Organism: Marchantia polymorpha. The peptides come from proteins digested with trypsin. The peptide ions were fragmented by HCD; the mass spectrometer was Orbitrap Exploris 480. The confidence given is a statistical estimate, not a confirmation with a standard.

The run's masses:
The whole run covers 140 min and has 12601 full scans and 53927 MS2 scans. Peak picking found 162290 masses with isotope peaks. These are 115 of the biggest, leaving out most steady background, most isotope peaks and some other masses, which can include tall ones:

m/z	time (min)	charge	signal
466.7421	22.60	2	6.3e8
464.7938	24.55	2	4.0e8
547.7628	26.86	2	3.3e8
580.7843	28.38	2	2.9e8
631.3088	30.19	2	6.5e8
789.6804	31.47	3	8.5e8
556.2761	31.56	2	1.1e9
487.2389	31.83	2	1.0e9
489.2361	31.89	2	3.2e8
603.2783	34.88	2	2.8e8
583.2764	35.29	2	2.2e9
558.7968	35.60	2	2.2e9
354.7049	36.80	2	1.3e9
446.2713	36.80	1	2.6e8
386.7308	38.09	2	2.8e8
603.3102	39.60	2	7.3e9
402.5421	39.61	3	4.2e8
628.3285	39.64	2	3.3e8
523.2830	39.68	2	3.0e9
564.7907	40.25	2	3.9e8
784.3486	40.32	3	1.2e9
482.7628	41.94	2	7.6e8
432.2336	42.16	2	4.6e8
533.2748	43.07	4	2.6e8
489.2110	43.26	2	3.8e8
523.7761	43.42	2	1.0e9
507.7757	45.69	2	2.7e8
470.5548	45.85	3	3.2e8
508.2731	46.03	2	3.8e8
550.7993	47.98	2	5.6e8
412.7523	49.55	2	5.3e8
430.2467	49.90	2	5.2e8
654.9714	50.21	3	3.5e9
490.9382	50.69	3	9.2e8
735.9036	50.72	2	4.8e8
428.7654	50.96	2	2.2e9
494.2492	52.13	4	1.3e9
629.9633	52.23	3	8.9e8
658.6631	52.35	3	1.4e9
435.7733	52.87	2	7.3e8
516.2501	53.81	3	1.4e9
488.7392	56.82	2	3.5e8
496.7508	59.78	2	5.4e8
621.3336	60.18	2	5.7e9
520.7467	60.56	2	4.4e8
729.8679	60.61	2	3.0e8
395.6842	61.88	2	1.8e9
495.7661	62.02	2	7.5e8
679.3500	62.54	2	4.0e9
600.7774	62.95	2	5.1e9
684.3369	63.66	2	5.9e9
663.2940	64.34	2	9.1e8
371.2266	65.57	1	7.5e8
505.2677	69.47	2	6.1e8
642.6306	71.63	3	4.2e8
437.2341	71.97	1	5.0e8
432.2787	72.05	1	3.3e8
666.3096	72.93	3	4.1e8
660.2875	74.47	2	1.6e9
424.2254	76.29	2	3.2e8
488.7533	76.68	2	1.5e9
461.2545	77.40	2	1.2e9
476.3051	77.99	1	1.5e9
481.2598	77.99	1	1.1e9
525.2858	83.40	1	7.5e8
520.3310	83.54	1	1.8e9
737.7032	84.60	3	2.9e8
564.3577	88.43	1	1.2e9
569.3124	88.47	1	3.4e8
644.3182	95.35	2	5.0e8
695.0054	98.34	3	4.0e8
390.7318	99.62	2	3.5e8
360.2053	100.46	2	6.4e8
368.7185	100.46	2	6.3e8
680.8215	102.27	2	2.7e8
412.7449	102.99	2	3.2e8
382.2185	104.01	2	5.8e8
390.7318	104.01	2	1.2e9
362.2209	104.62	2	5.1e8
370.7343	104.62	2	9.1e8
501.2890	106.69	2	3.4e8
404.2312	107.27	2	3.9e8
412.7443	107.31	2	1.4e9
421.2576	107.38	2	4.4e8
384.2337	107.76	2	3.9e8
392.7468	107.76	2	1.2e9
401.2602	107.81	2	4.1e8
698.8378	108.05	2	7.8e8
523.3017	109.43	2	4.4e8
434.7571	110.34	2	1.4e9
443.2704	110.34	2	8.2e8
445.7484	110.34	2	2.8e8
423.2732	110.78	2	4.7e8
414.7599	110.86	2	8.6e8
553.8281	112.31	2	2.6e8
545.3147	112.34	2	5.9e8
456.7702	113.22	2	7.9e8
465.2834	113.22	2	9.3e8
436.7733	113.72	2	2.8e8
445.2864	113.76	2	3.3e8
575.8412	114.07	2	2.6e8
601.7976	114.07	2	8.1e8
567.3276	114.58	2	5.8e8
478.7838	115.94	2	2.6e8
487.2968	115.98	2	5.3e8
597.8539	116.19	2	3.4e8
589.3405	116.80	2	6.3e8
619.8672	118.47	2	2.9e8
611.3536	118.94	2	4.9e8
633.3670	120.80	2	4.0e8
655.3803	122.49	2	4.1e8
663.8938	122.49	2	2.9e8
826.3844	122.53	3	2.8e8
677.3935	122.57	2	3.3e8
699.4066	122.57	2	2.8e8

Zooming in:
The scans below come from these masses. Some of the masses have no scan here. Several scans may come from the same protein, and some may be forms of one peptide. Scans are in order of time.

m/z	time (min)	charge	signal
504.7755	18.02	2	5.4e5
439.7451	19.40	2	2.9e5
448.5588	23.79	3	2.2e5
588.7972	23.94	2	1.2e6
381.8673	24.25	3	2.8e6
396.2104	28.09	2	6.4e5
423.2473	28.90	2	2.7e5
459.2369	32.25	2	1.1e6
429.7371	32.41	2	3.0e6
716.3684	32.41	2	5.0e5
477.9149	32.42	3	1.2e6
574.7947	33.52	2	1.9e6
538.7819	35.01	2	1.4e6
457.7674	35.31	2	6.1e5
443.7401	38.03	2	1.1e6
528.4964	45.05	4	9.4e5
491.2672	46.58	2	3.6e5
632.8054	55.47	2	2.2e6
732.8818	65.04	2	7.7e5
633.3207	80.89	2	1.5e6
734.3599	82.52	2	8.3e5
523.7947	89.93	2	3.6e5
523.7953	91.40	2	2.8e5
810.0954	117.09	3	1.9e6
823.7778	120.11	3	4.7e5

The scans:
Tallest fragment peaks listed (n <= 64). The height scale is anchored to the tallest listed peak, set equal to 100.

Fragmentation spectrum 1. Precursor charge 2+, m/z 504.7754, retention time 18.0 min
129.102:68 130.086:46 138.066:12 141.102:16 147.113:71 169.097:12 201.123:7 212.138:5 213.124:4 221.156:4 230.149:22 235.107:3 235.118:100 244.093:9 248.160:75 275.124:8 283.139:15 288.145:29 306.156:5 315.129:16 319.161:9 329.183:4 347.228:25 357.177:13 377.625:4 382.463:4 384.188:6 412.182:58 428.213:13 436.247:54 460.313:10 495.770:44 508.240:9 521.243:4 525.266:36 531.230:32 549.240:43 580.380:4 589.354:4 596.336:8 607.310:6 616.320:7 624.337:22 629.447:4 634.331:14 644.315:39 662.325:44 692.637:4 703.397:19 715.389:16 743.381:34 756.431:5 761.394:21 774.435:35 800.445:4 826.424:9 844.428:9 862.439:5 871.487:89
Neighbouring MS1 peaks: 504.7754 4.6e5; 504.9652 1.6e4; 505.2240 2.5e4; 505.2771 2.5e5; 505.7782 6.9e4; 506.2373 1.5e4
Labelled peaks: 147.11 is y1, 248.16 is y2, 347.23 is y3, 460.31 is y4, 589.35 is y5, 703.40 is y6, 774.44 is y7, 871.49 is y8, 436.25 is y8²⁺, 235.12 is b2, 306.16 is b3, 549.24 is b5, 275.12 is b5²⁺, 662.33 is b6, 761.39 is b7, 862.44 is b8, 129.10 is y1-H2O, 130.09 is y1-NH3, 230.15 is y2-H2O, 288.15 is b3-H2O, 531.23 is b5-H2O, 644.32 is b6-H2O, 743.38 is b7-H2O, 844.43 is b8-H2O, 521.24 is a5, 634.33 is a6, 495.77 is precursor-H2O²⁺, 141.10 is internal PA-CO, 169.10 is internal PA, 201.12 is internal VT, 244.09 is internal NE, 283.14 is internal PAN, 315.13 is internal ANE, 357.18 is internal NEI, 412.18 is internal PANE, 428.21 is internal ANEI, 525.27 is internal PANEI, 624.34 is internal PANEIV
Best hit: HPANEIVTK [very strong]
From: non-specific serine/threonine protein kinase (AXG93_620s1200, A0A176VS54)

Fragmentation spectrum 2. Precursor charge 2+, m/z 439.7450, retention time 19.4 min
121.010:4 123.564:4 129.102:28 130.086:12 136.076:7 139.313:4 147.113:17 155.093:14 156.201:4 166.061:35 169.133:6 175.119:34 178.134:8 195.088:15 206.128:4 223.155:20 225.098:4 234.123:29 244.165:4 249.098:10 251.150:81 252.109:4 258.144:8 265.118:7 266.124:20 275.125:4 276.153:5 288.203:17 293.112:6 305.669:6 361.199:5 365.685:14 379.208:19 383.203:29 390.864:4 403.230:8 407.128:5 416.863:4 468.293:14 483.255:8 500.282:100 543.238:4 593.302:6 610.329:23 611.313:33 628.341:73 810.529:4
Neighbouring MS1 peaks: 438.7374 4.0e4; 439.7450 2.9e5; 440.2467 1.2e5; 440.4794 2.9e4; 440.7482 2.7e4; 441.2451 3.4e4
Labelled peaks: no ion series assigned
Best hit: none found

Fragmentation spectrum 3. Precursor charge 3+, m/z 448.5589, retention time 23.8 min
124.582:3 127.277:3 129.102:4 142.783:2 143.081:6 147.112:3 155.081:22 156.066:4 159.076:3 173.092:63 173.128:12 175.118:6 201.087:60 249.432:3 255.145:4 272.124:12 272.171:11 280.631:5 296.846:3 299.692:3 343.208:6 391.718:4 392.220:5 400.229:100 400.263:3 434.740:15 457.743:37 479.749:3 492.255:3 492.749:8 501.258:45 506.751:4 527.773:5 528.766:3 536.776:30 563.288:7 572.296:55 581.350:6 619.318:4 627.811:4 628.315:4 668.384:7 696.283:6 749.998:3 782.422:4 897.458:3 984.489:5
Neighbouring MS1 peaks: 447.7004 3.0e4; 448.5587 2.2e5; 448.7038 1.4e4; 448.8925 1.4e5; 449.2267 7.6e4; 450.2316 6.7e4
Labelled peaks: 175.12 is y1, 272.17 is y2, 299.69 is y5²⁺, 343.21 is y6²⁺, 400.23 is y7²⁺, 457.74 is y8²⁺, 501.26 is y9²⁺, 536.78 is y10²⁺, 572.30 is y11²⁺, 201.09 is b2, 272.12 is b3, 255.15 is y2-NH3, 581.35 is y5-NH3, 668.38 is y6-NH3, 782.42 is y7-NH3, 391.72 is y7-NH3²⁺, 897.46 is y8-NH3, 984.49 is y9-NH3, 492.26 is y9-H2O²⁺, 492.75 is y9-NH3²⁺, 527.77 is y10-H2O²⁺, 563.29 is y11-H2O²⁺, 627.81 is y12-H2O²⁺, 173.09 is a2, 143.08 is internal AA, 159.08 is internal AS, 628.32 is y12-H2O²⁺ M+1
Best hit: AEAASN(+0.98)NSGLRPR [very strong]
From: Mannosylglycerate hydrolase MGH1-like glycoside hydrolase domain-containing protein (AXG93_203s1060, A0A176VKA5)

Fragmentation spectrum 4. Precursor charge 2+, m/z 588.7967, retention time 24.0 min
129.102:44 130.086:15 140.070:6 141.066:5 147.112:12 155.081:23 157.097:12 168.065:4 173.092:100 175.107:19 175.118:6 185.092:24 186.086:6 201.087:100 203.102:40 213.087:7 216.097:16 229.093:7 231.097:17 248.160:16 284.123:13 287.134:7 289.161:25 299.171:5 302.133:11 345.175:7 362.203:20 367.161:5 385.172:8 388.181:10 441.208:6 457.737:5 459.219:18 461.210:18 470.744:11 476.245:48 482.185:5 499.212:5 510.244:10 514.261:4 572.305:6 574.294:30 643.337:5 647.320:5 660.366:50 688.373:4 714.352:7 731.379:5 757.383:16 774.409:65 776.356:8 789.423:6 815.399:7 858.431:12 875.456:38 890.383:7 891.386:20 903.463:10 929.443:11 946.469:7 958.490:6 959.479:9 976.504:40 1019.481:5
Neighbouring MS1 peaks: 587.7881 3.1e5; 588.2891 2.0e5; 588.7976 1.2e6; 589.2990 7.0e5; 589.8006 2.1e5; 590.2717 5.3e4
Labelled peaks: 147.11 is y1, 248.16 is y2, 362.20 is y3, 476.25 is y4, 660.37 is y6, 774.41 is y7, 875.46 is y8, 976.50 is y9, 201.09 is b2, 302.13 is b3, 129.10 is y1-H2O, 130.09 is y1-NH3, 345.18 is y3-NH3, 459.22 is y4-NH3, 572.31 is y5-NH3, 643.34 is y6-NH3, 757.38 is y7-NH3, 858.43 is y8-NH3, 958.49 is y9-H2O, 959.48 is y9-NH3, 284.12 is b3-H2O, 385.17 is b4-H2O, 499.21 is b5-H2O, 173.09 is a2, 175.11 is internal TT-CO, 185.09 is internal TT-H2O, 186.09 is internal NA, 203.10 is internal TT, 213.09 is internal ET-H2O, 216.10 is internal TN, 229.09 is internal NN, 231.10 is internal ET, 287.13 is internal TNA, 299.17 is internal NAL, 388.18 is internal TTNA
Best hit: AETTNALNNTK [very strong]
From: ATP synthase subunit b', chloroplastic (AXG93_3911s1640, A0A176W4E8)

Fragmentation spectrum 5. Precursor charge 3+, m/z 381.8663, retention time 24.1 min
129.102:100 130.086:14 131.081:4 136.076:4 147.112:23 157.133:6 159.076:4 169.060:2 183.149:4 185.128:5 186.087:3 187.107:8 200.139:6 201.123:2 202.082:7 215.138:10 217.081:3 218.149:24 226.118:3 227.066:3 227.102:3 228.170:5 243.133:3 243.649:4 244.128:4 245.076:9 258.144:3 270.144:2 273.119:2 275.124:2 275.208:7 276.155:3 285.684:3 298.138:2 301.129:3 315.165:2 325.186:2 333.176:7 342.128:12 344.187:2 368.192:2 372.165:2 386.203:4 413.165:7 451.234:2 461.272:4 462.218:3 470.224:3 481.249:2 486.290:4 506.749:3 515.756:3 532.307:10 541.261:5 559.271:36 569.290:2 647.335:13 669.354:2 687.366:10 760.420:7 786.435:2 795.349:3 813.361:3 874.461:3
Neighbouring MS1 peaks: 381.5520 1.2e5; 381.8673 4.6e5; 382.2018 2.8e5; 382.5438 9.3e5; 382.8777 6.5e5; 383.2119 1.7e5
Labelled peaks: 147.11 is y1, 218.15 is y2, 333.18 is y3, 462.22 is y4, 559.27 is y5, 687.37 is y6, 344.19 is y6²⁺, 786.44 is y7, 451.23 is y8²⁺, 515.76 is y9²⁺, 243.13 is b2, 129.10 is y1-H2O, 130.09 is y1-NH3, 200.14 is y2-H2O, 201.12 is y2-NH3, 315.17 is y3-H2O, 541.26 is y5-H2O, 669.35 is y6-H2O, 506.75 is y9-H2O²⁺, 215.14 is a2, 342.13 is internal PED, 413.17 is internal PEDA, 470.22 is internal KPED
Best hit: IEDVKPEDAK [very strong]
From: Transmembrane 9 superfamily member (AXG93_2727s1220, A0A176VEY2)
Likely co-fragmented peptide: IASNLDAADKK, 3+, precursor 382.54. Ions: 185.13 is b2, 275.21 is y2, 386.20 is b4, 461.27 is y4, 532.31 is y5, 647.34 is y6, 760.42 is y7, 874.46 is y8

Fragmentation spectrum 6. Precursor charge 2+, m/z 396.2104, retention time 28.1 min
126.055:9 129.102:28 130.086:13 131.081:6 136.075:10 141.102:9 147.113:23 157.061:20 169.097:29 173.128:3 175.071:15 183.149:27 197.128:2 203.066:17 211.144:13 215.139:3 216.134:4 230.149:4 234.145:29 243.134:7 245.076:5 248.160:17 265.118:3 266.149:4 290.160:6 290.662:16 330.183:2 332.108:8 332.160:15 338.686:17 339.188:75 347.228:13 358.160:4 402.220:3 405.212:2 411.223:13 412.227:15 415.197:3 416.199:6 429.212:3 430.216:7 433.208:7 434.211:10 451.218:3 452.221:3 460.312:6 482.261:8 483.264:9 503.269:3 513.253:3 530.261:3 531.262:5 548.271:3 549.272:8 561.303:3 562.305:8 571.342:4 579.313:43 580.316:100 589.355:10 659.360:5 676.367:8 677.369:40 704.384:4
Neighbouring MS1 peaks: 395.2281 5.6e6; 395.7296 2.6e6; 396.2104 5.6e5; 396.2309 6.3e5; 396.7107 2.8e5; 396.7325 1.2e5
Labelled peaks: 147.11 is y1, 234.15 is y2, 347.23 is y3, 460.31 is y4, 589.36 is y5, 704.38 is y6, 203.07 is b2, 332.11 is b3, 129.10 is y1-H2O, 130.09 is y1-NH3, 216.13 is y2-H2O, 571.34 is y5-H2O, 175.07 is a2
Best hit: SDEIISK [very strong]
From: ATP synthase subunit b', chloroplastic (AXG93_3911s1640, A0A176W4E8)

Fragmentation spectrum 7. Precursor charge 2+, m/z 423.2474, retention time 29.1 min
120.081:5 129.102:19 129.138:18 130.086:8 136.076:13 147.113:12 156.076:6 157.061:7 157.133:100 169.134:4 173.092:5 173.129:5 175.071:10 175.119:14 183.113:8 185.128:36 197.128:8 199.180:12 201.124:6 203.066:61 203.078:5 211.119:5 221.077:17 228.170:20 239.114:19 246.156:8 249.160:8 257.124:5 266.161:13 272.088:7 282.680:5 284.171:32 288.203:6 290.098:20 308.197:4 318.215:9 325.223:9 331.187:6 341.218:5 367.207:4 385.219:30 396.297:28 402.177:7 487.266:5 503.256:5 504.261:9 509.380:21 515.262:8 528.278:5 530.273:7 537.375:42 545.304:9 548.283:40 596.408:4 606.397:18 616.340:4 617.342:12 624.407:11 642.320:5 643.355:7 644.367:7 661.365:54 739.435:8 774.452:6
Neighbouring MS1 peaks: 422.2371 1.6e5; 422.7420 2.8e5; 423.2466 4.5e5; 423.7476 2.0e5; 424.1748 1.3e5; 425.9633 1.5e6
Labelled peaks: 147.11 is y1, 284.17 is y2, 385.22 is y3, 548.28 is y4, 661.37 is y5, 331.19 is y5²⁺, 774.45 is y6, 185.13 is b2, 129.10 is y1-H2O, 130.09 is y1-NH3, 266.16 is y2-H2O, 367.21 is y3-H2O, 530.27 is y4-H2O, 643.36 is y5-H2O, 157.13 is a2, 402.18 is internal YTH, 515.26 is internal LYTH, 136.08 is immonium Y
Best hit: ALLYTHK [very strong]
From: Transmembrane 9 superfamily member (AXG93_2727s1220, A0A176VEY2)

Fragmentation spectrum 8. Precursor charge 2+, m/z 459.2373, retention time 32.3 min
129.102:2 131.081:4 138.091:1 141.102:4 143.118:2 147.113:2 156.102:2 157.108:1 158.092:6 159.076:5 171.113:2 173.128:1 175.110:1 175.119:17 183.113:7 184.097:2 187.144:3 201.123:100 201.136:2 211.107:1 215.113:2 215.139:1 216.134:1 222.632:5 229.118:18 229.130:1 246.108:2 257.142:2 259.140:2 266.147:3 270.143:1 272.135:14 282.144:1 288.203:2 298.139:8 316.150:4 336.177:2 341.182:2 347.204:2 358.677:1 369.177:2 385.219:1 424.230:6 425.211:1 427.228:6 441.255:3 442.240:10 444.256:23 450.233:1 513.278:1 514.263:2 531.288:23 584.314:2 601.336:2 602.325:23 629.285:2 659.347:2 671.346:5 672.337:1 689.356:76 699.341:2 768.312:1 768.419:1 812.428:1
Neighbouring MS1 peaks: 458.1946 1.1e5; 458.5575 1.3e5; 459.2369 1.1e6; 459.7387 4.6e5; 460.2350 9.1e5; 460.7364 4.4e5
Labelled peaks: 175.12 is y1, 347.20 is y3, 444.26 is y4, 222.63 is y4²⁺, 531.29 is y5, 266.15 is y5²⁺, 602.33 is y6, 689.36 is y7, 229.12 is b2, 316.15 is b3, 157.11 is y1-H2O, 158.09 is y1-NH3, 259.14 is y2-NH3, 427.23 is y4-NH3, 513.28 is y5-H2O, 514.26 is y5-NH3, 257.14 is y5-H2O²⁺, 584.31 is y6-H2O, 671.35 is y7-H2O, 672.34 is y7-NH3, 336.18 is y7-H2O²⁺, 211.11 is b2-H2O, 298.14 is b3-H2O, 369.18 is b4-H2O, 201.12 is a2, 450.23 is precursor-H2O²⁺, 131.08 is internal SA-CO, 159.08 is internal SA, 246.11 is internal SAS, 270.14 is internal PAT
Best hit: DLSASPATR [very strong]
From: RRM Nup35-type domain-containing protein (AXG93_4703s1020, A0A176VRB3)

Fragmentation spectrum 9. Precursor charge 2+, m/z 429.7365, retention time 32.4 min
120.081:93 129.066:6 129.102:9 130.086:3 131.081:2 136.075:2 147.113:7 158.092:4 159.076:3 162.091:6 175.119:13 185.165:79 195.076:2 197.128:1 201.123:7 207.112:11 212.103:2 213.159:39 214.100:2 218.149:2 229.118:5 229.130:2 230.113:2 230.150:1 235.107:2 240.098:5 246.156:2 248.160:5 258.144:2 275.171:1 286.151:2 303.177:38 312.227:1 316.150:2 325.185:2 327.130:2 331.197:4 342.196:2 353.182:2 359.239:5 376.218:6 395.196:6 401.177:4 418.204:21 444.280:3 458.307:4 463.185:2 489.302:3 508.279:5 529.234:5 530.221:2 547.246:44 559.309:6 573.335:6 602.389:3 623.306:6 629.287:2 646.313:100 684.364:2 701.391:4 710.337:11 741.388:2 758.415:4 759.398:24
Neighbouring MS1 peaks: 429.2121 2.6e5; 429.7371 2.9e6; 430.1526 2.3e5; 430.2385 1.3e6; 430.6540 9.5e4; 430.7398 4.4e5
Labelled peaks: 175.12 is y1, 246.16 is y2, 547.25 is y5, 646.31 is y6, 759.40 is y7, 213.16 is b2, 312.23 is b3, 158.09 is y1-NH3, 229.13 is y2-NH3, 529.23 is y5-H2O, 530.22 is y5-NH3, 629.29 is y6-NH3, 741.39 is y7-H2O, 185.17 is a2
Best hit: VLVADDAR [moderate]
From: Cytochrome P450 (AXG93_4368s1500, A0A176VY05), if the peptide is right
Likely co-fragmented peptide: TGQDVLAR, 2+, precursor 430.23. Ions: 159.08 is b2, 359.24 is y3, 458.31 is y4, 573.34 is y5, 701.39 is y6, 758.42 is y7

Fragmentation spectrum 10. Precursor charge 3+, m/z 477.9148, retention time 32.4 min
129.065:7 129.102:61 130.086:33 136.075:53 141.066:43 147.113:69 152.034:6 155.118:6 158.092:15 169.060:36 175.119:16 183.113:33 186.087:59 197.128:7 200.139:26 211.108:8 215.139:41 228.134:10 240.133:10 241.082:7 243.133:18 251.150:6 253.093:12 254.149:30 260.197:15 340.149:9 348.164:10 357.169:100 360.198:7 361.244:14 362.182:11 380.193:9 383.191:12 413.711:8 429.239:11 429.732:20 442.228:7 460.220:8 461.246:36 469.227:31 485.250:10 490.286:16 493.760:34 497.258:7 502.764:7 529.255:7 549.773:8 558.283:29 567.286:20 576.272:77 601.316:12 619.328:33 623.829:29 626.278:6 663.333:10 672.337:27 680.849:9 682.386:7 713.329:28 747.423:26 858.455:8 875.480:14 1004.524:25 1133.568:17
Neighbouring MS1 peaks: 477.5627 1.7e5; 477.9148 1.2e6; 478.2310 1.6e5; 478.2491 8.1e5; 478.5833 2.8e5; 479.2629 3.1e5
Labelled peaks: 147.11 is y1, 260.20 is y2, 361.24 is y3, 490.29 is y4, 619.33 is y5, 747.42 is y6, 875.48 is y7, 1004.52 is y8, 502.76 is y8²⁺, 1133.57 is y9, 567.29 is y9²⁺, 623.83 is y10²⁺, 680.85 is y11²⁺, 186.09 is b2, 129.10 is y1-H2O, 130.09 is y1-NH3, 601.32 is y5-H2O, 858.46 is y7-NH3, 429.24 is y7-H2O²⁺, 429.73 is y7-NH3²⁺, 493.76 is y8-H2O²⁺, 558.28 is y9-H2O²⁺, 672.34 is y11-NH3²⁺, 169.06 is b2-NH3, 158.09 is a2, 197.13 is internal TL-H2O, 200.14 is internal NL-CO, 215.14 is internal TL, 228.13 is internal NL, 243.13 is internal LE
Best hit: ANLEEQKEETLK [very strong]
From: ATP synthase subunit b', chloroplastic (AXG93_3911s1640, A0A176W4E8)

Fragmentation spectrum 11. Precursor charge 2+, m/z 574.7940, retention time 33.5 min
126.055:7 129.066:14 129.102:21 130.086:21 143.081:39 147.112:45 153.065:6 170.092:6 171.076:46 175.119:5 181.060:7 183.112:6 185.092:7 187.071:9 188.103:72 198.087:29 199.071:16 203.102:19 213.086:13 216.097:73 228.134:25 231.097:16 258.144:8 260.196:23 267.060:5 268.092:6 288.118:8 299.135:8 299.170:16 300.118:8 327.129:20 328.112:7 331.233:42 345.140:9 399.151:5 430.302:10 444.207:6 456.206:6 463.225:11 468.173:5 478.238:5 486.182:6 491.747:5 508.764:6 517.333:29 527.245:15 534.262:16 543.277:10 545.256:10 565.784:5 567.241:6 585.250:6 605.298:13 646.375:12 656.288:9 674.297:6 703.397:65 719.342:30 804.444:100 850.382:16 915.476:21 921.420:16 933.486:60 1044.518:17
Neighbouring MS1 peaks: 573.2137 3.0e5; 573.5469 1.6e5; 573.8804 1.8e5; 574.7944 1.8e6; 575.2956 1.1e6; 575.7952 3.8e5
Labelled peaks: 147.11 is y1, 260.20 is y2, 331.23 is y3, 430.30 is y4, 517.33 is y5, 646.38 is y6, 703.40 is y7, 804.44 is y8, 933.49 is y9, 216.10 is b2, 345.14 is b3, 129.10 is y1-H2O, 130.09 is y1-NH3, 915.48 is y9-H2O, 508.76 is y10-H2O²⁺, 198.09 is b2-H2O, 199.07 is b2-NH3, 327.13 is b3-H2O, 328.11 is b3-NH3, 486.18 is b5-NH3, 188.10 is a2, 565.78 is precursor-H2O²⁺, 187.07 is internal GE, 203.10 is internal TE-CO, 213.09 is internal TE-H2O, 231.10 is internal TE, 258.14 is internal SVA, 288.12 is internal ETG
Best hit: NTETGESVAIK [very strong]
From: non-specific serine/threonine protein kinase (AXG93_620s1200, A0A176VS54)

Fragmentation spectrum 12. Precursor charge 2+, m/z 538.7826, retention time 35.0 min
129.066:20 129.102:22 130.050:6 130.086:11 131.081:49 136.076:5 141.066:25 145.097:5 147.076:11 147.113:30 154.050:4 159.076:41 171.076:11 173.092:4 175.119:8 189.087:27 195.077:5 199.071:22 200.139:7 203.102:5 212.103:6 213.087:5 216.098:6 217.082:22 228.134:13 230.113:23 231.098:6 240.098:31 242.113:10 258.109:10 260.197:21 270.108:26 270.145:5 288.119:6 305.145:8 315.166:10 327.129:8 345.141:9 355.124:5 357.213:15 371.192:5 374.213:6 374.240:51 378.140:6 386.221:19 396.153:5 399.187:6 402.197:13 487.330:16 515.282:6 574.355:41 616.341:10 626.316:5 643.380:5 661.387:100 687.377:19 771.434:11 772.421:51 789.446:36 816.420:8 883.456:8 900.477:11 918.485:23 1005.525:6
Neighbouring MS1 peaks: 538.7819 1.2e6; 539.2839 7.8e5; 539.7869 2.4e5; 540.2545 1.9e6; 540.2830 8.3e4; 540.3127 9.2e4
Labelled peaks: 147.11 is y1, 260.20 is y2, 374.24 is y3, 574.36 is y5, 661.39 is y6, 789.45 is y7, 918.49 is y8, 1005.53 is y9, 159.08 is b2, 288.12 is b3, 129.10 is y1-H2O, 130.09 is y1-NH3, 357.21 is y3-NH3, 643.38 is y6-H2O, 771.43 is y7-H2O, 772.42 is y7-NH3, 386.22 is y7-H2O²⁺, 900.48 is y8-H2O, 141.07 is b2-H2O, 270.11 is b3-H2O, 131.08 is a2, 189.09 is internal SE-CO, 199.07 is internal SE-H2O, 200.14 is internal IN-CO, 216.10 is internal QS, 217.08 is internal SE, 228.13 is internal IN, 230.11 is internal EQ-CO, 240.10 is internal EQ-H2O, 258.11 is internal EQ, 315.17 is internal SIN, 327.13 is internal SEQ-H2O, 345.14 is internal SEQ, 402.20 is internal SSIN
Best hit: ASEQSSINLK [very strong]
From: Mannosylglycerate hydrolase MGH1-like glycoside hydrolase domain-containing protein (AXG93_203s1060, A0A176VKA5)
Likely co-fragmented peptide: SATEAELGAAR, 2+, precursor 538.27. Ions: 175.12 is y1, 374.21 is y4, 616.34 is y6, 687.38 is y7, 816.42 is y8

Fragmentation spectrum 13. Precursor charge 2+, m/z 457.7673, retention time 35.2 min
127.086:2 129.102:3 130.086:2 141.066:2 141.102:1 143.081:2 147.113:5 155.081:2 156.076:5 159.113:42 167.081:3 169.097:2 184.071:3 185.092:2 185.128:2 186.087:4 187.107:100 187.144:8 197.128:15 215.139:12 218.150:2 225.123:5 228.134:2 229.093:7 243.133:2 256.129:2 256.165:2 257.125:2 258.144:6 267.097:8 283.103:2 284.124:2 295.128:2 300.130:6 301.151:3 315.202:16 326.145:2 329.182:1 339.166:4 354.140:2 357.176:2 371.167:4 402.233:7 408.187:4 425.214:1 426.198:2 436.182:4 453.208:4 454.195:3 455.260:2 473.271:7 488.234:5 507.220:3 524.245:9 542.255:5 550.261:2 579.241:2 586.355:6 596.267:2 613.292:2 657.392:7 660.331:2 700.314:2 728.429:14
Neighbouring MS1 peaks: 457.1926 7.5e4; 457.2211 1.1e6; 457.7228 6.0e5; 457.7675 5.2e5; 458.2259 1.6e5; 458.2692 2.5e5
Labelled peaks: 147.11 is y1, 218.15 is y2, 315.20 is y3, 402.23 is y4, 473.27 is y5, 586.36 is y6, 657.39 is y7, 728.43 is y8, 187.11 is b2, 258.14 is b3, 329.18 is b4, 129.10 is y1-H2O, 130.09 is y1-NH3, 455.26 is y5-H2O, 228.13 is y5-H2O²⁺, 169.10 is b2-H2O, 159.11 is a2, 143.08 is internal AA, 167.08 is internal SP-H2O, 185.09 is internal SP, 185.13 is internal AI, 256.13 is internal ASP, 256.17 is internal AAI
Best hit: SVAAIASPAK [very strong]
From: RRM Nup35-type domain-containing protein (AXG93_4703s1020, A0A176VRB3)

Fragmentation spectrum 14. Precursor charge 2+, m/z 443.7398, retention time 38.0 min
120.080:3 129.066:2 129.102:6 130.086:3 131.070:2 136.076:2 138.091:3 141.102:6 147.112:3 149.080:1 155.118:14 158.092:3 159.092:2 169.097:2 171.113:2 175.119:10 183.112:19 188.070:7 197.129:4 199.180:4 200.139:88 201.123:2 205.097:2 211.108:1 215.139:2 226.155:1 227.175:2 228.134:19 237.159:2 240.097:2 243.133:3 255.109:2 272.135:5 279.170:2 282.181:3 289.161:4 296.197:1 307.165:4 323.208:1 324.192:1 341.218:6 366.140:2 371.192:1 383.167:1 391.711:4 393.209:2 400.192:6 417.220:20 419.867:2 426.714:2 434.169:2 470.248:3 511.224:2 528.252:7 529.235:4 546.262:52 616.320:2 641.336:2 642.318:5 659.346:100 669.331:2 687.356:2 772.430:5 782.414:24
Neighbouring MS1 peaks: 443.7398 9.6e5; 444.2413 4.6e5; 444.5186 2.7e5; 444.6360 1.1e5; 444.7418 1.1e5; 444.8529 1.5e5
Labelled peaks: 175.12 is y1, 289.16 is y2, 417.22 is y3, 546.26 is y4, 659.35 is y5, 772.43 is y6, 228.13 is b2, 341.22 is b3, 158.09 is y1-NH3, 272.14 is y2-NH3, 400.19 is y3-NH3, 528.25 is y4-H2O, 529.24 is y4-NH3, 641.34 is y5-H2O, 642.32 is y5-NH3, 211.11 is b2-NH3, 323.21 is b3-H2O, 324.19 is b3-NH3, 200.14 is a2, 199.18 is internal LL-CO, 215.14 is internal LE-CO, 227.18 is internal LL, 243.13 is internal LE, 371.19 is internal LEQ
Best hit: NLLEQNR [very strong]
From: ABC transporter domain-containing protein (AXG93_4022s1190, A0A176VZB6)

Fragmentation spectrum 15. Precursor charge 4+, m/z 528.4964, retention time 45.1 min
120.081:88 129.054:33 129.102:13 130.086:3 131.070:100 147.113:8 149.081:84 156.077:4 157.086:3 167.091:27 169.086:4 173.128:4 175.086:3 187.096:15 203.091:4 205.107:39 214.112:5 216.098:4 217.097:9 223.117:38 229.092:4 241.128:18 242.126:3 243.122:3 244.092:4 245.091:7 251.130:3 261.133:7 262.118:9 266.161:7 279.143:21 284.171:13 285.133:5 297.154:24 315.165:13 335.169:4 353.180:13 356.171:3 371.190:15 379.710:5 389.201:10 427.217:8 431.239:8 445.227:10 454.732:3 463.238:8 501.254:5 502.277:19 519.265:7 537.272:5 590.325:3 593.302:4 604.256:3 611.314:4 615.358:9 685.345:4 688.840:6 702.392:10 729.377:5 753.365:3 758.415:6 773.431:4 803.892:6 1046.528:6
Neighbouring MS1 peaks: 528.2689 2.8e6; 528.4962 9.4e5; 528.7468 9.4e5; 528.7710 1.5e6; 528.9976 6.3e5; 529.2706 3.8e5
Labelled peaks: 147.11 is y1, 284.17 is y2, 431.24 is y3, 502.28 is y4, 615.36 is y5, 702.39 is y6, 773.43 is y7, 1046.53 is y10, 688.84 is y13²⁺, 753.37 is y14²⁺, 803.89 is y15²⁺, 262.12 is b2, 129.10 is y1-H2O, 130.09 is y1-NH3, 266.16 is y2-H2O, 245.09 is b2-NH3, 356.17 is internal AFH, 120.08 is immonium F
Best hit: FNNETESDKGSEASLAFHK [very strong]
From: Cyclic nucleotide-binding domain-containing protein (Mp_6g01920, A0AAF6BMK5)

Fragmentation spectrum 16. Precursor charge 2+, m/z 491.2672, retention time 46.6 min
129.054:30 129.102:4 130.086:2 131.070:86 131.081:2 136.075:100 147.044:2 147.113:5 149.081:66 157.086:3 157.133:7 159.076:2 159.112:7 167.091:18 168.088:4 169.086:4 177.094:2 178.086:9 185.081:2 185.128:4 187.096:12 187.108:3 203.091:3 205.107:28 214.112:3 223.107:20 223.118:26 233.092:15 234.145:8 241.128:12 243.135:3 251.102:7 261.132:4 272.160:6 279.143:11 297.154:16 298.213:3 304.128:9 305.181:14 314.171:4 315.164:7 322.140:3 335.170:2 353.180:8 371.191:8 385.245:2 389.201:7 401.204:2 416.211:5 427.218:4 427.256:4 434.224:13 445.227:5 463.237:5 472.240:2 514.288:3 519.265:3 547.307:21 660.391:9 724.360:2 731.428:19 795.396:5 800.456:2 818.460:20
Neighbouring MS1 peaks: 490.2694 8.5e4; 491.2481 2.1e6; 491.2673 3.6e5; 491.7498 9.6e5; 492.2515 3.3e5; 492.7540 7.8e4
Labelled peaks: 147.11 is y1, 234.15 is y2, 305.18 is y3, 434.22 is y4, 547.31 is y5, 660.39 is y6, 731.43 is y7, 818.46 is y8, 251.10 is b2, 322.14 is b3, 129.10 is y1-H2O, 130.09 is y1-NH3, 416.21 is y4-H2O, 800.46 is y8-H2O, 233.09 is b2-H2O, 304.13 is b3-H2O, 223.11 is a2, 272.16 is internal SAI, 298.21 is internal AII, 314.17 is internal IEA, 385.25 is internal SAII, 401.20 is internal IEAS, 427.26 is internal AIIE, 136.08 is immonium Y
Best hit: YSAIIEASK [very strong]
From: Mannosylglycerate hydrolase MGH1-like glycoside hydrolase domain-containing protein (AXG93_203s1060, A0A176VKA5)

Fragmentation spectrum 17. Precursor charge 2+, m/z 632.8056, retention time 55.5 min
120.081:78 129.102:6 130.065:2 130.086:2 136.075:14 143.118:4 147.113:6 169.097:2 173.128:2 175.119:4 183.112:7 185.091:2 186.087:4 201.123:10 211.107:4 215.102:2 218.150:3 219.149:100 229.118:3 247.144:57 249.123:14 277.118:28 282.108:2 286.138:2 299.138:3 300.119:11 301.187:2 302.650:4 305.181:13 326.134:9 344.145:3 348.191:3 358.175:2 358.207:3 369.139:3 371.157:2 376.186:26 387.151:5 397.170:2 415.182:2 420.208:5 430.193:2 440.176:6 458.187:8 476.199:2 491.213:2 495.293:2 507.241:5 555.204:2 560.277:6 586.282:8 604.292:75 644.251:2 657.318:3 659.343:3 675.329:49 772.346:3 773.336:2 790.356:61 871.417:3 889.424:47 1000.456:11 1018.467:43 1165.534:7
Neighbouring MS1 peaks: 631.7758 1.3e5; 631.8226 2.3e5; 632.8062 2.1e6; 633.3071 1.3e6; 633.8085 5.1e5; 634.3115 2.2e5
Labelled peaks: 147.11 is y1, 218.15 is y2, 305.18 is y3, 420.21 is y4, 507.24 is y5, 604.29 is y6, 302.65 is y6²⁺, 675.33 is y7, 790.36 is y8, 889.42 is y9, 1018.47 is y10, 1165.53 is y11, 247.14 is b2, 376.19 is b3, 129.10 is y1-H2O, 130.09 is y1-NH3, 201.12 is y2-NH3, 586.28 is y6-H2O, 657.32 is y7-H2O, 772.35 is y8-H2O, 773.34 is y8-NH3, 871.42 is y9-H2O, 1000.46 is y10-H2O, 358.18 is b3-H2O, 219.15 is a2, 348.19 is a3, 169.10 is internal AP, 185.09 is internal PS, 211.11 is internal EV-H2O, 215.10 is internal VD, 229.12 is internal EV, 249.12 is internal FE-CO, 277.12 is internal FE, 282.11 is internal PSD-H2O, 286.14 is internal VDA, 300.12 is internal PSD, 326.13 is internal EVD-H2O, 344.15 is internal EVD, 371.16 is internal DAPS, 387.15 is internal PSDS, 415.18 is internal EVDA, 458.19 is internal PSDSA, 491.21 is internal FEVD, 120.08 is immonium F
Best hit: VFEVDAPSDSAK [very strong]
From: leucine--tRNA ligase (AXG93_2423s1010, A0A176VR86)

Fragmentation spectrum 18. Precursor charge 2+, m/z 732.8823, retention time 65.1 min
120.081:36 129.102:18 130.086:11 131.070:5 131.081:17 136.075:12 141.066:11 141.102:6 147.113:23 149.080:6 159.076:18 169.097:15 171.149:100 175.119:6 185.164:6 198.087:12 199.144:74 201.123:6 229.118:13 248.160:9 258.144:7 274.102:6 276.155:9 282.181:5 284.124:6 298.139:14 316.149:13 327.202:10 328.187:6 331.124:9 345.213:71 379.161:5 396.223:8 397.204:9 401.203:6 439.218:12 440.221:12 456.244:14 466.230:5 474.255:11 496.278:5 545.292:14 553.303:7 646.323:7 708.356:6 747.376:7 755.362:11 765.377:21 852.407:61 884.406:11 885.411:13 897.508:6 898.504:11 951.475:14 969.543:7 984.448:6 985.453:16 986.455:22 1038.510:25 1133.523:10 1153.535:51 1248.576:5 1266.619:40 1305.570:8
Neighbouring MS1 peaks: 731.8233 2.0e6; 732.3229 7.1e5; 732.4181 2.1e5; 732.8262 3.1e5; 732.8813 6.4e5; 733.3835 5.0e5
Labelled peaks: 147.11 is y1, 248.16 is y2, 345.21 is y3, 474.26 is y4, 545.29 is y5, 708.36 is y6, 765.38 is y7, 852.41 is y8, 951.48 is y9, 1038.51 is y10, 1153.54 is y11, 1266.62 is y12, 199.14 is b2, 129.10 is y1-H2O, 130.09 is y1-NH3, 327.20 is y3-H2O, 328.19 is y3-NH3, 456.24 is y4-H2O, 496.28 is b5-H2O, 171.15 is a2, 201.12 is internal ID-CO, 229.12 is internal ID, 298.14 is internal AEP, 316.15 is internal IDS, 379.16 is internal SGYA, 136.08 is immonium Y
Best hit: VVIDSVSGYAEPTK [very strong]
From: ABC transporter domain-containing protein (AXG93_4022s1190, A0A176VZB6)

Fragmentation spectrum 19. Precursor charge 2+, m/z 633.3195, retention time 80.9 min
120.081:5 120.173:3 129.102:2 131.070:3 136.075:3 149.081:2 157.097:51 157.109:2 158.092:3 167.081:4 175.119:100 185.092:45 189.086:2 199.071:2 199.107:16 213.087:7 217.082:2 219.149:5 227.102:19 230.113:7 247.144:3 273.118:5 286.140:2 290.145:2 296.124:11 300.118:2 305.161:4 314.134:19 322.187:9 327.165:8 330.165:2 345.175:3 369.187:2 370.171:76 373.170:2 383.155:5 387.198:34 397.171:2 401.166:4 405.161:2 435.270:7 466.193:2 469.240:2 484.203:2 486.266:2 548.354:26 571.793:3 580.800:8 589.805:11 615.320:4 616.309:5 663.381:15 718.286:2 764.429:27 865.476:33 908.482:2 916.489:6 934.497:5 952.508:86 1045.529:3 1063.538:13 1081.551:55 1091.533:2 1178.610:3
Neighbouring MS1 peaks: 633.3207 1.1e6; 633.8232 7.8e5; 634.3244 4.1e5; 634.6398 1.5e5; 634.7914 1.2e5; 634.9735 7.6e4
Labelled peaks: 175.12 is y1, 322.19 is y2, 435.27 is y3, 548.35 is y4, 663.38 is y5, 764.43 is y6, 865.48 is y7, 952.51 is y8, 1081.55 is y9, 1178.61 is y10, 589.81 is y10²⁺, 185.09 is b2, 314.13 is b3, 401.17 is b4, 718.29 is b7, 1091.53 is b10, 157.11 is y1-H2O, 158.09 is y1-NH3, 305.16 is y2-NH3, 934.50 is y8-H2O, 1063.54 is y9-H2O, 580.80 is y10-H2O²⁺, 167.08 is b2-H2O, 296.12 is b3-H2O, 383.16 is b4-H2O, 484.20 is b5-H2O, 157.10 is a2, 286.14 is a3, 373.17 is a4, 189.09 is internal ST, 199.07 is internal ES-H2O, 199.11 is internal PE-CO, 217.08 is internal ES, 227.10 is internal PE, 330.17 is internal TDL, 405.16 is internal STTD, 120.08 is immonium F
Best hit: SPESTTDLLFR [very strong]
From: RRM Nup35-type domain-containing protein (AXG93_4703s1020, A0A176VRB3)

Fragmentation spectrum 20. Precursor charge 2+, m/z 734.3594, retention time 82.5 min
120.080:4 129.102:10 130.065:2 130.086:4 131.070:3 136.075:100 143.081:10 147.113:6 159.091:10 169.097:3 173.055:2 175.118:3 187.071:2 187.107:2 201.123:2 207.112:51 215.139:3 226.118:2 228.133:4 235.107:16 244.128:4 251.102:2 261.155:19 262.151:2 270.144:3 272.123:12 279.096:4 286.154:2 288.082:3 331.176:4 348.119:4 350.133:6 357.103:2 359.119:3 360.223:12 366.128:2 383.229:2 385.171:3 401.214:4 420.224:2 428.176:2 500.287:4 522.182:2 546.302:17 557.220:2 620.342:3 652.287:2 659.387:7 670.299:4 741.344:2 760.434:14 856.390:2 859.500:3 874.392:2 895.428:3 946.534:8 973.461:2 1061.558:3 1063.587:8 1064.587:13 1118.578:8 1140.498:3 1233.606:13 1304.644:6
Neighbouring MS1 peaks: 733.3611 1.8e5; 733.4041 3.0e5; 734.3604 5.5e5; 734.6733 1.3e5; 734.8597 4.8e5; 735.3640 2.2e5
Labelled peaks: 147.11 is y1, 261.16 is y2, 360.22 is y3, 546.30 is y4, 659.39 is y5, 760.43 is y6, 859.50 is y7, 946.53 is y8, 1061.56 is y9, 1118.58 is y10, 1233.61 is y11, 1304.64 is y12, 235.11 is b2, 350.13 is b3, 522.18 is b5, 129.10 is y1-H2O, 130.09 is y1-NH3, 244.13 is y2-NH3, 207.11 is a2, 169.10 is internal SV-H2O, 173.06 is internal DG, 187.07 is internal AD, 187.11 is internal SV, 201.12 is internal VT, 215.14 is internal TL, 286.15 is internal WV, 288.08 is internal DGD, 359.12 is internal ADGD, 401.21 is internal TLW, 500.29 is internal VTLW, 136.08 is immonium Y, 159.09 is immonium W
Best hit: YADGDSVTLWVNK [very strong]
From: Transmembrane 9 superfamily member (AXG93_2727s1220, A0A176VEY2)

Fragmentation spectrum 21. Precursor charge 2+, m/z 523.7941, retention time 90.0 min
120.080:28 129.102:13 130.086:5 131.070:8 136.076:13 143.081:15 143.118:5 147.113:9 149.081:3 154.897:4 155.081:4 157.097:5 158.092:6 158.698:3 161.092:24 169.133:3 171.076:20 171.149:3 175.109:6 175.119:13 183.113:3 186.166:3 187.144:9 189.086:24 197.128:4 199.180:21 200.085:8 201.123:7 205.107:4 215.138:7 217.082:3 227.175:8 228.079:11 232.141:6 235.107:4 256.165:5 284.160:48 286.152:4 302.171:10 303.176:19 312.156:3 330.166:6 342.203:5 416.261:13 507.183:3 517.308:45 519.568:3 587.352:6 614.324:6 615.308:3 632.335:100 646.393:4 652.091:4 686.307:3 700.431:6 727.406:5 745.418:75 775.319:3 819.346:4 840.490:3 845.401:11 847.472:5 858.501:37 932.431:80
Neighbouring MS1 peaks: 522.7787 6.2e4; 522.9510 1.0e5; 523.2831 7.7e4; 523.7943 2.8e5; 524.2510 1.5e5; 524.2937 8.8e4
Labelled peaks: 175.12 is y1, 232.14 is y2, 303.18 is y3, 416.26 is y4, 517.31 is y5, 632.34 is y6, 745.42 is y7, 858.50 is y8, 189.09 is b2, 302.17 is b3, 158.09 is y1-NH3, 286.15 is y3-NH3, 614.32 is y6-H2O, 615.31 is y6-NH3, 727.41 is y7-H2O, 840.49 is y8-H2O, 171.08 is b2-H2O, 284.16 is b3-H2O, 161.09 is a2, 187.14 is internal TL-CO, 197.13 is internal TL-H2O, 199.18 is internal LL-CO, 215.14 is internal TL, 217.08 is internal DT, 227.18 is internal LL, 312.16 is internal LDT-H2O, 330.17 is internal LDT, 342.20 is internal LLD
Best hit: STLLDTLAGR [strong]

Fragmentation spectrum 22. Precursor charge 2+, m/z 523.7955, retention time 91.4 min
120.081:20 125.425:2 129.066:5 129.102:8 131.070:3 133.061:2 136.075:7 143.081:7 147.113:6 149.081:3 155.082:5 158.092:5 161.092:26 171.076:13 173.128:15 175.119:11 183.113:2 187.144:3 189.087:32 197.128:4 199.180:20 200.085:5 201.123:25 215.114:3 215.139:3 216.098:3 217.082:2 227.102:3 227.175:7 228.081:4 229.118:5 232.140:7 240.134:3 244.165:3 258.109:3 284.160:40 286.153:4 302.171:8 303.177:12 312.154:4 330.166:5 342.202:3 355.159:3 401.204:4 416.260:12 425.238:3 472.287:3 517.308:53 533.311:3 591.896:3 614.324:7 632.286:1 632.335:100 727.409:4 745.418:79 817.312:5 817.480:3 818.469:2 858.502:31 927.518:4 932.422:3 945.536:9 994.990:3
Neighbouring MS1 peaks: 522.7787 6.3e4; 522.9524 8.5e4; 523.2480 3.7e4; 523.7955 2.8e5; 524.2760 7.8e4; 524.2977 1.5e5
Labelled peaks: 175.12 is y1, 232.14 is y2, 303.18 is y3, 416.26 is y4, 517.31 is y5, 632.34 is y6, 745.42 is y7, 858.50 is y8, 945.54 is y9, 189.09 is b2, 302.17 is b3, 158.09 is y1-NH3, 215.11 is y2-NH3, 286.15 is y3-NH3, 614.32 is y6-H2O, 727.41 is y7-H2O, 927.52 is y9-H2O, 171.08 is b2-H2O, 284.16 is b3-H2O, 161.09 is a2, 129.07 is internal AG, 173.13 is internal SL-CO, 183.11 is internal SL-H2O, 187.14 is internal TL-CO, 197.13 is internal TL-H2O, 199.18 is internal LL-CO, 201.12 is internal SL, 215.14 is internal TL, 217.08 is internal DT, 227.18 is internal LL, 229.12 is internal LD, 312.15 is internal LDT-H2O, 330.17 is internal LDT, 342.20 is internal LLD, 401.20 is internal DTLA
Best hit: TSLLDTLAGR [very strong]
From: ABC transporter domain-containing protein (AXG93_4022s1190, A0A176VZB6)

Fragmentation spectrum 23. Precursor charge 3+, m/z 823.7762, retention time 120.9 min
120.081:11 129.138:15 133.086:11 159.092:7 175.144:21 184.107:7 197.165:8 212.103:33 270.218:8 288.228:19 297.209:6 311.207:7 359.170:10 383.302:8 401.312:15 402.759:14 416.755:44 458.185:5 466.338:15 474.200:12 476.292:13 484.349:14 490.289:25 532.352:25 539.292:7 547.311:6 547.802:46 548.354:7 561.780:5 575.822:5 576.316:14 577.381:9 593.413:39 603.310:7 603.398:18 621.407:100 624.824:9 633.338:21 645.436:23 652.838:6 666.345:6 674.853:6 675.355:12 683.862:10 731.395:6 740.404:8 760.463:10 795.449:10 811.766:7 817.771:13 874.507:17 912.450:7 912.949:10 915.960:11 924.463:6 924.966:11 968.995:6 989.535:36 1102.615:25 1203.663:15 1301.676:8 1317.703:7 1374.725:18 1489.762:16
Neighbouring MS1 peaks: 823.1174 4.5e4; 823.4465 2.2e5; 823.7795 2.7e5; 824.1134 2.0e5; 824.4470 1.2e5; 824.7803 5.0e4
Labelled peaks: no ion series assigned
Best hit: no reliable match

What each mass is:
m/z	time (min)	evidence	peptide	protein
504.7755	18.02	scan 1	HPANEIVTK	non-specific serine/threonine protein kinase (A0A176VS54)
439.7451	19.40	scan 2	unassigned	-
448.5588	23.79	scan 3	AEAASN(+0.98)NSGLRPR	Mannosylglycerate hydrolase MGH1-like glycoside hydrolase domain-containing protein (A0A176VKA5)
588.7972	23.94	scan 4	AETTNALNNTK	ATP synthase subunit b', chloroplastic (A0A176W4E8)
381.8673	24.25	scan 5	IEDVKPEDAK	Transmembrane 9 superfamily member (A0A176VEY2)
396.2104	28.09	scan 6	SDEIISK	ATP synthase subunit b', chloroplastic (A0A176W4E8)
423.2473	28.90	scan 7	ALLYTHK	Transmembrane 9 superfamily member (A0A176VEY2)
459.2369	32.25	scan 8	DLSASPATR	RRM Nup35-type domain-containing protein (A0A176VRB3)
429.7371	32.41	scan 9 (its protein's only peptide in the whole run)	VLVADDAR (uncertain)	Cytochrome P450 (A0A176VY05), if the peptide is right (rests on one peptide)
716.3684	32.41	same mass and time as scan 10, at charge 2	ANLEEQKEETLK	ATP synthase subunit b', chloroplastic (A0A176W4E8)
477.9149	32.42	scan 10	ANLEEQKEETLK	ATP synthase subunit b', chloroplastic (A0A176W4E8)
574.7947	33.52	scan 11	NTETGESVAIK	non-specific serine/threonine protein kinase (A0A176VS54)
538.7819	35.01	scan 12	ASEQSSINLK	Mannosylglycerate hydrolase MGH1-like glycoside hydrolase domain-containing protein (A0A176VKA5)
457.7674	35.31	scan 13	SVAAIASPAK	RRM Nup35-type domain-containing protein (A0A176VRB3)
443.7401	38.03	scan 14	NLLEQNR	ABC transporter domain-containing protein (A0A176VZB6)
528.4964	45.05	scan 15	FNNETESDKGSEASLAFHK	Cyclic nucleotide-binding domain-containing protein (A0AAF6BMK5)
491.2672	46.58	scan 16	YSAIIEASK	Mannosylglycerate hydrolase MGH1-like glycoside hydrolase domain-containing protein (A0A176VKA5)
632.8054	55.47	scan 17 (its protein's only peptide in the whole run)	VFEVDAPSDSAK	leucine--tRNA ligase (A0A176VR86) (rests on one peptide)
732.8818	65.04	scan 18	VVIDSVSGYAEPTK	ABC transporter domain-containing protein (A0A176VZB6)
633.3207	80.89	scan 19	SPESTTDLLFR	RRM Nup35-type domain-containing protein (A0A176VRB3)
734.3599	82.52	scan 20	YADGDSVTLWVNK	Transmembrane 9 superfamily member (A0A176VEY2)
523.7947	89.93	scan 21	STLLDTLAGR	-
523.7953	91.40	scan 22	TSLLDTLAGR	ABC transporter domain-containing protein (A0A176VZB6)
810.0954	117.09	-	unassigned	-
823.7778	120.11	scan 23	unassigned	-

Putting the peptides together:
- Scans 1 and 11: 2 peptides of non-specific serine/threonine protein kinase (AXG93_620s1200, A0A176VS54). These scans cover residues 32-42 and 346-354 of its 441 residues.
- Scans 3, 12 and 16: 3 peptides of Mannosylglycerate hydrolase MGH1-like glycoside hydrolase domain-containing protein (AXG93_203s1060, A0A176VKA5). These scans cover residues 261-283 and 290-298 of its 711 residues.
- Scans 4, 6 and 10: 3 peptides of ATP synthase subunit b', chloroplastic (AXG93_3911s1640, A0A176W4E8). These scans cover residues 258-268, 295-306 and 316-322 of its 328 residues.
- Scans 5, 7 and 20: 3 peptides of Transmembrane 9 superfamily member (AXG93_2727s1220, A0A176VEY2). These scans cover residues 33-45, 108-117 and 156-162 of its 593 residues.
- Scans 8, 13 and 19: 3 peptides of RRM Nup35-type domain-containing protein (AXG93_4703s1020, A0A176VRB3). These scans cover residues 135-143, 186-196 and 443-452 of its 465 residues.
- Scans 14, 18 and 22: 3 peptides of ABC transporter domain-containing protein (AXG93_4022s1190, A0A176VZB6). These scans cover residues 95-108, 121-130 and 696-702 of its 736 residues.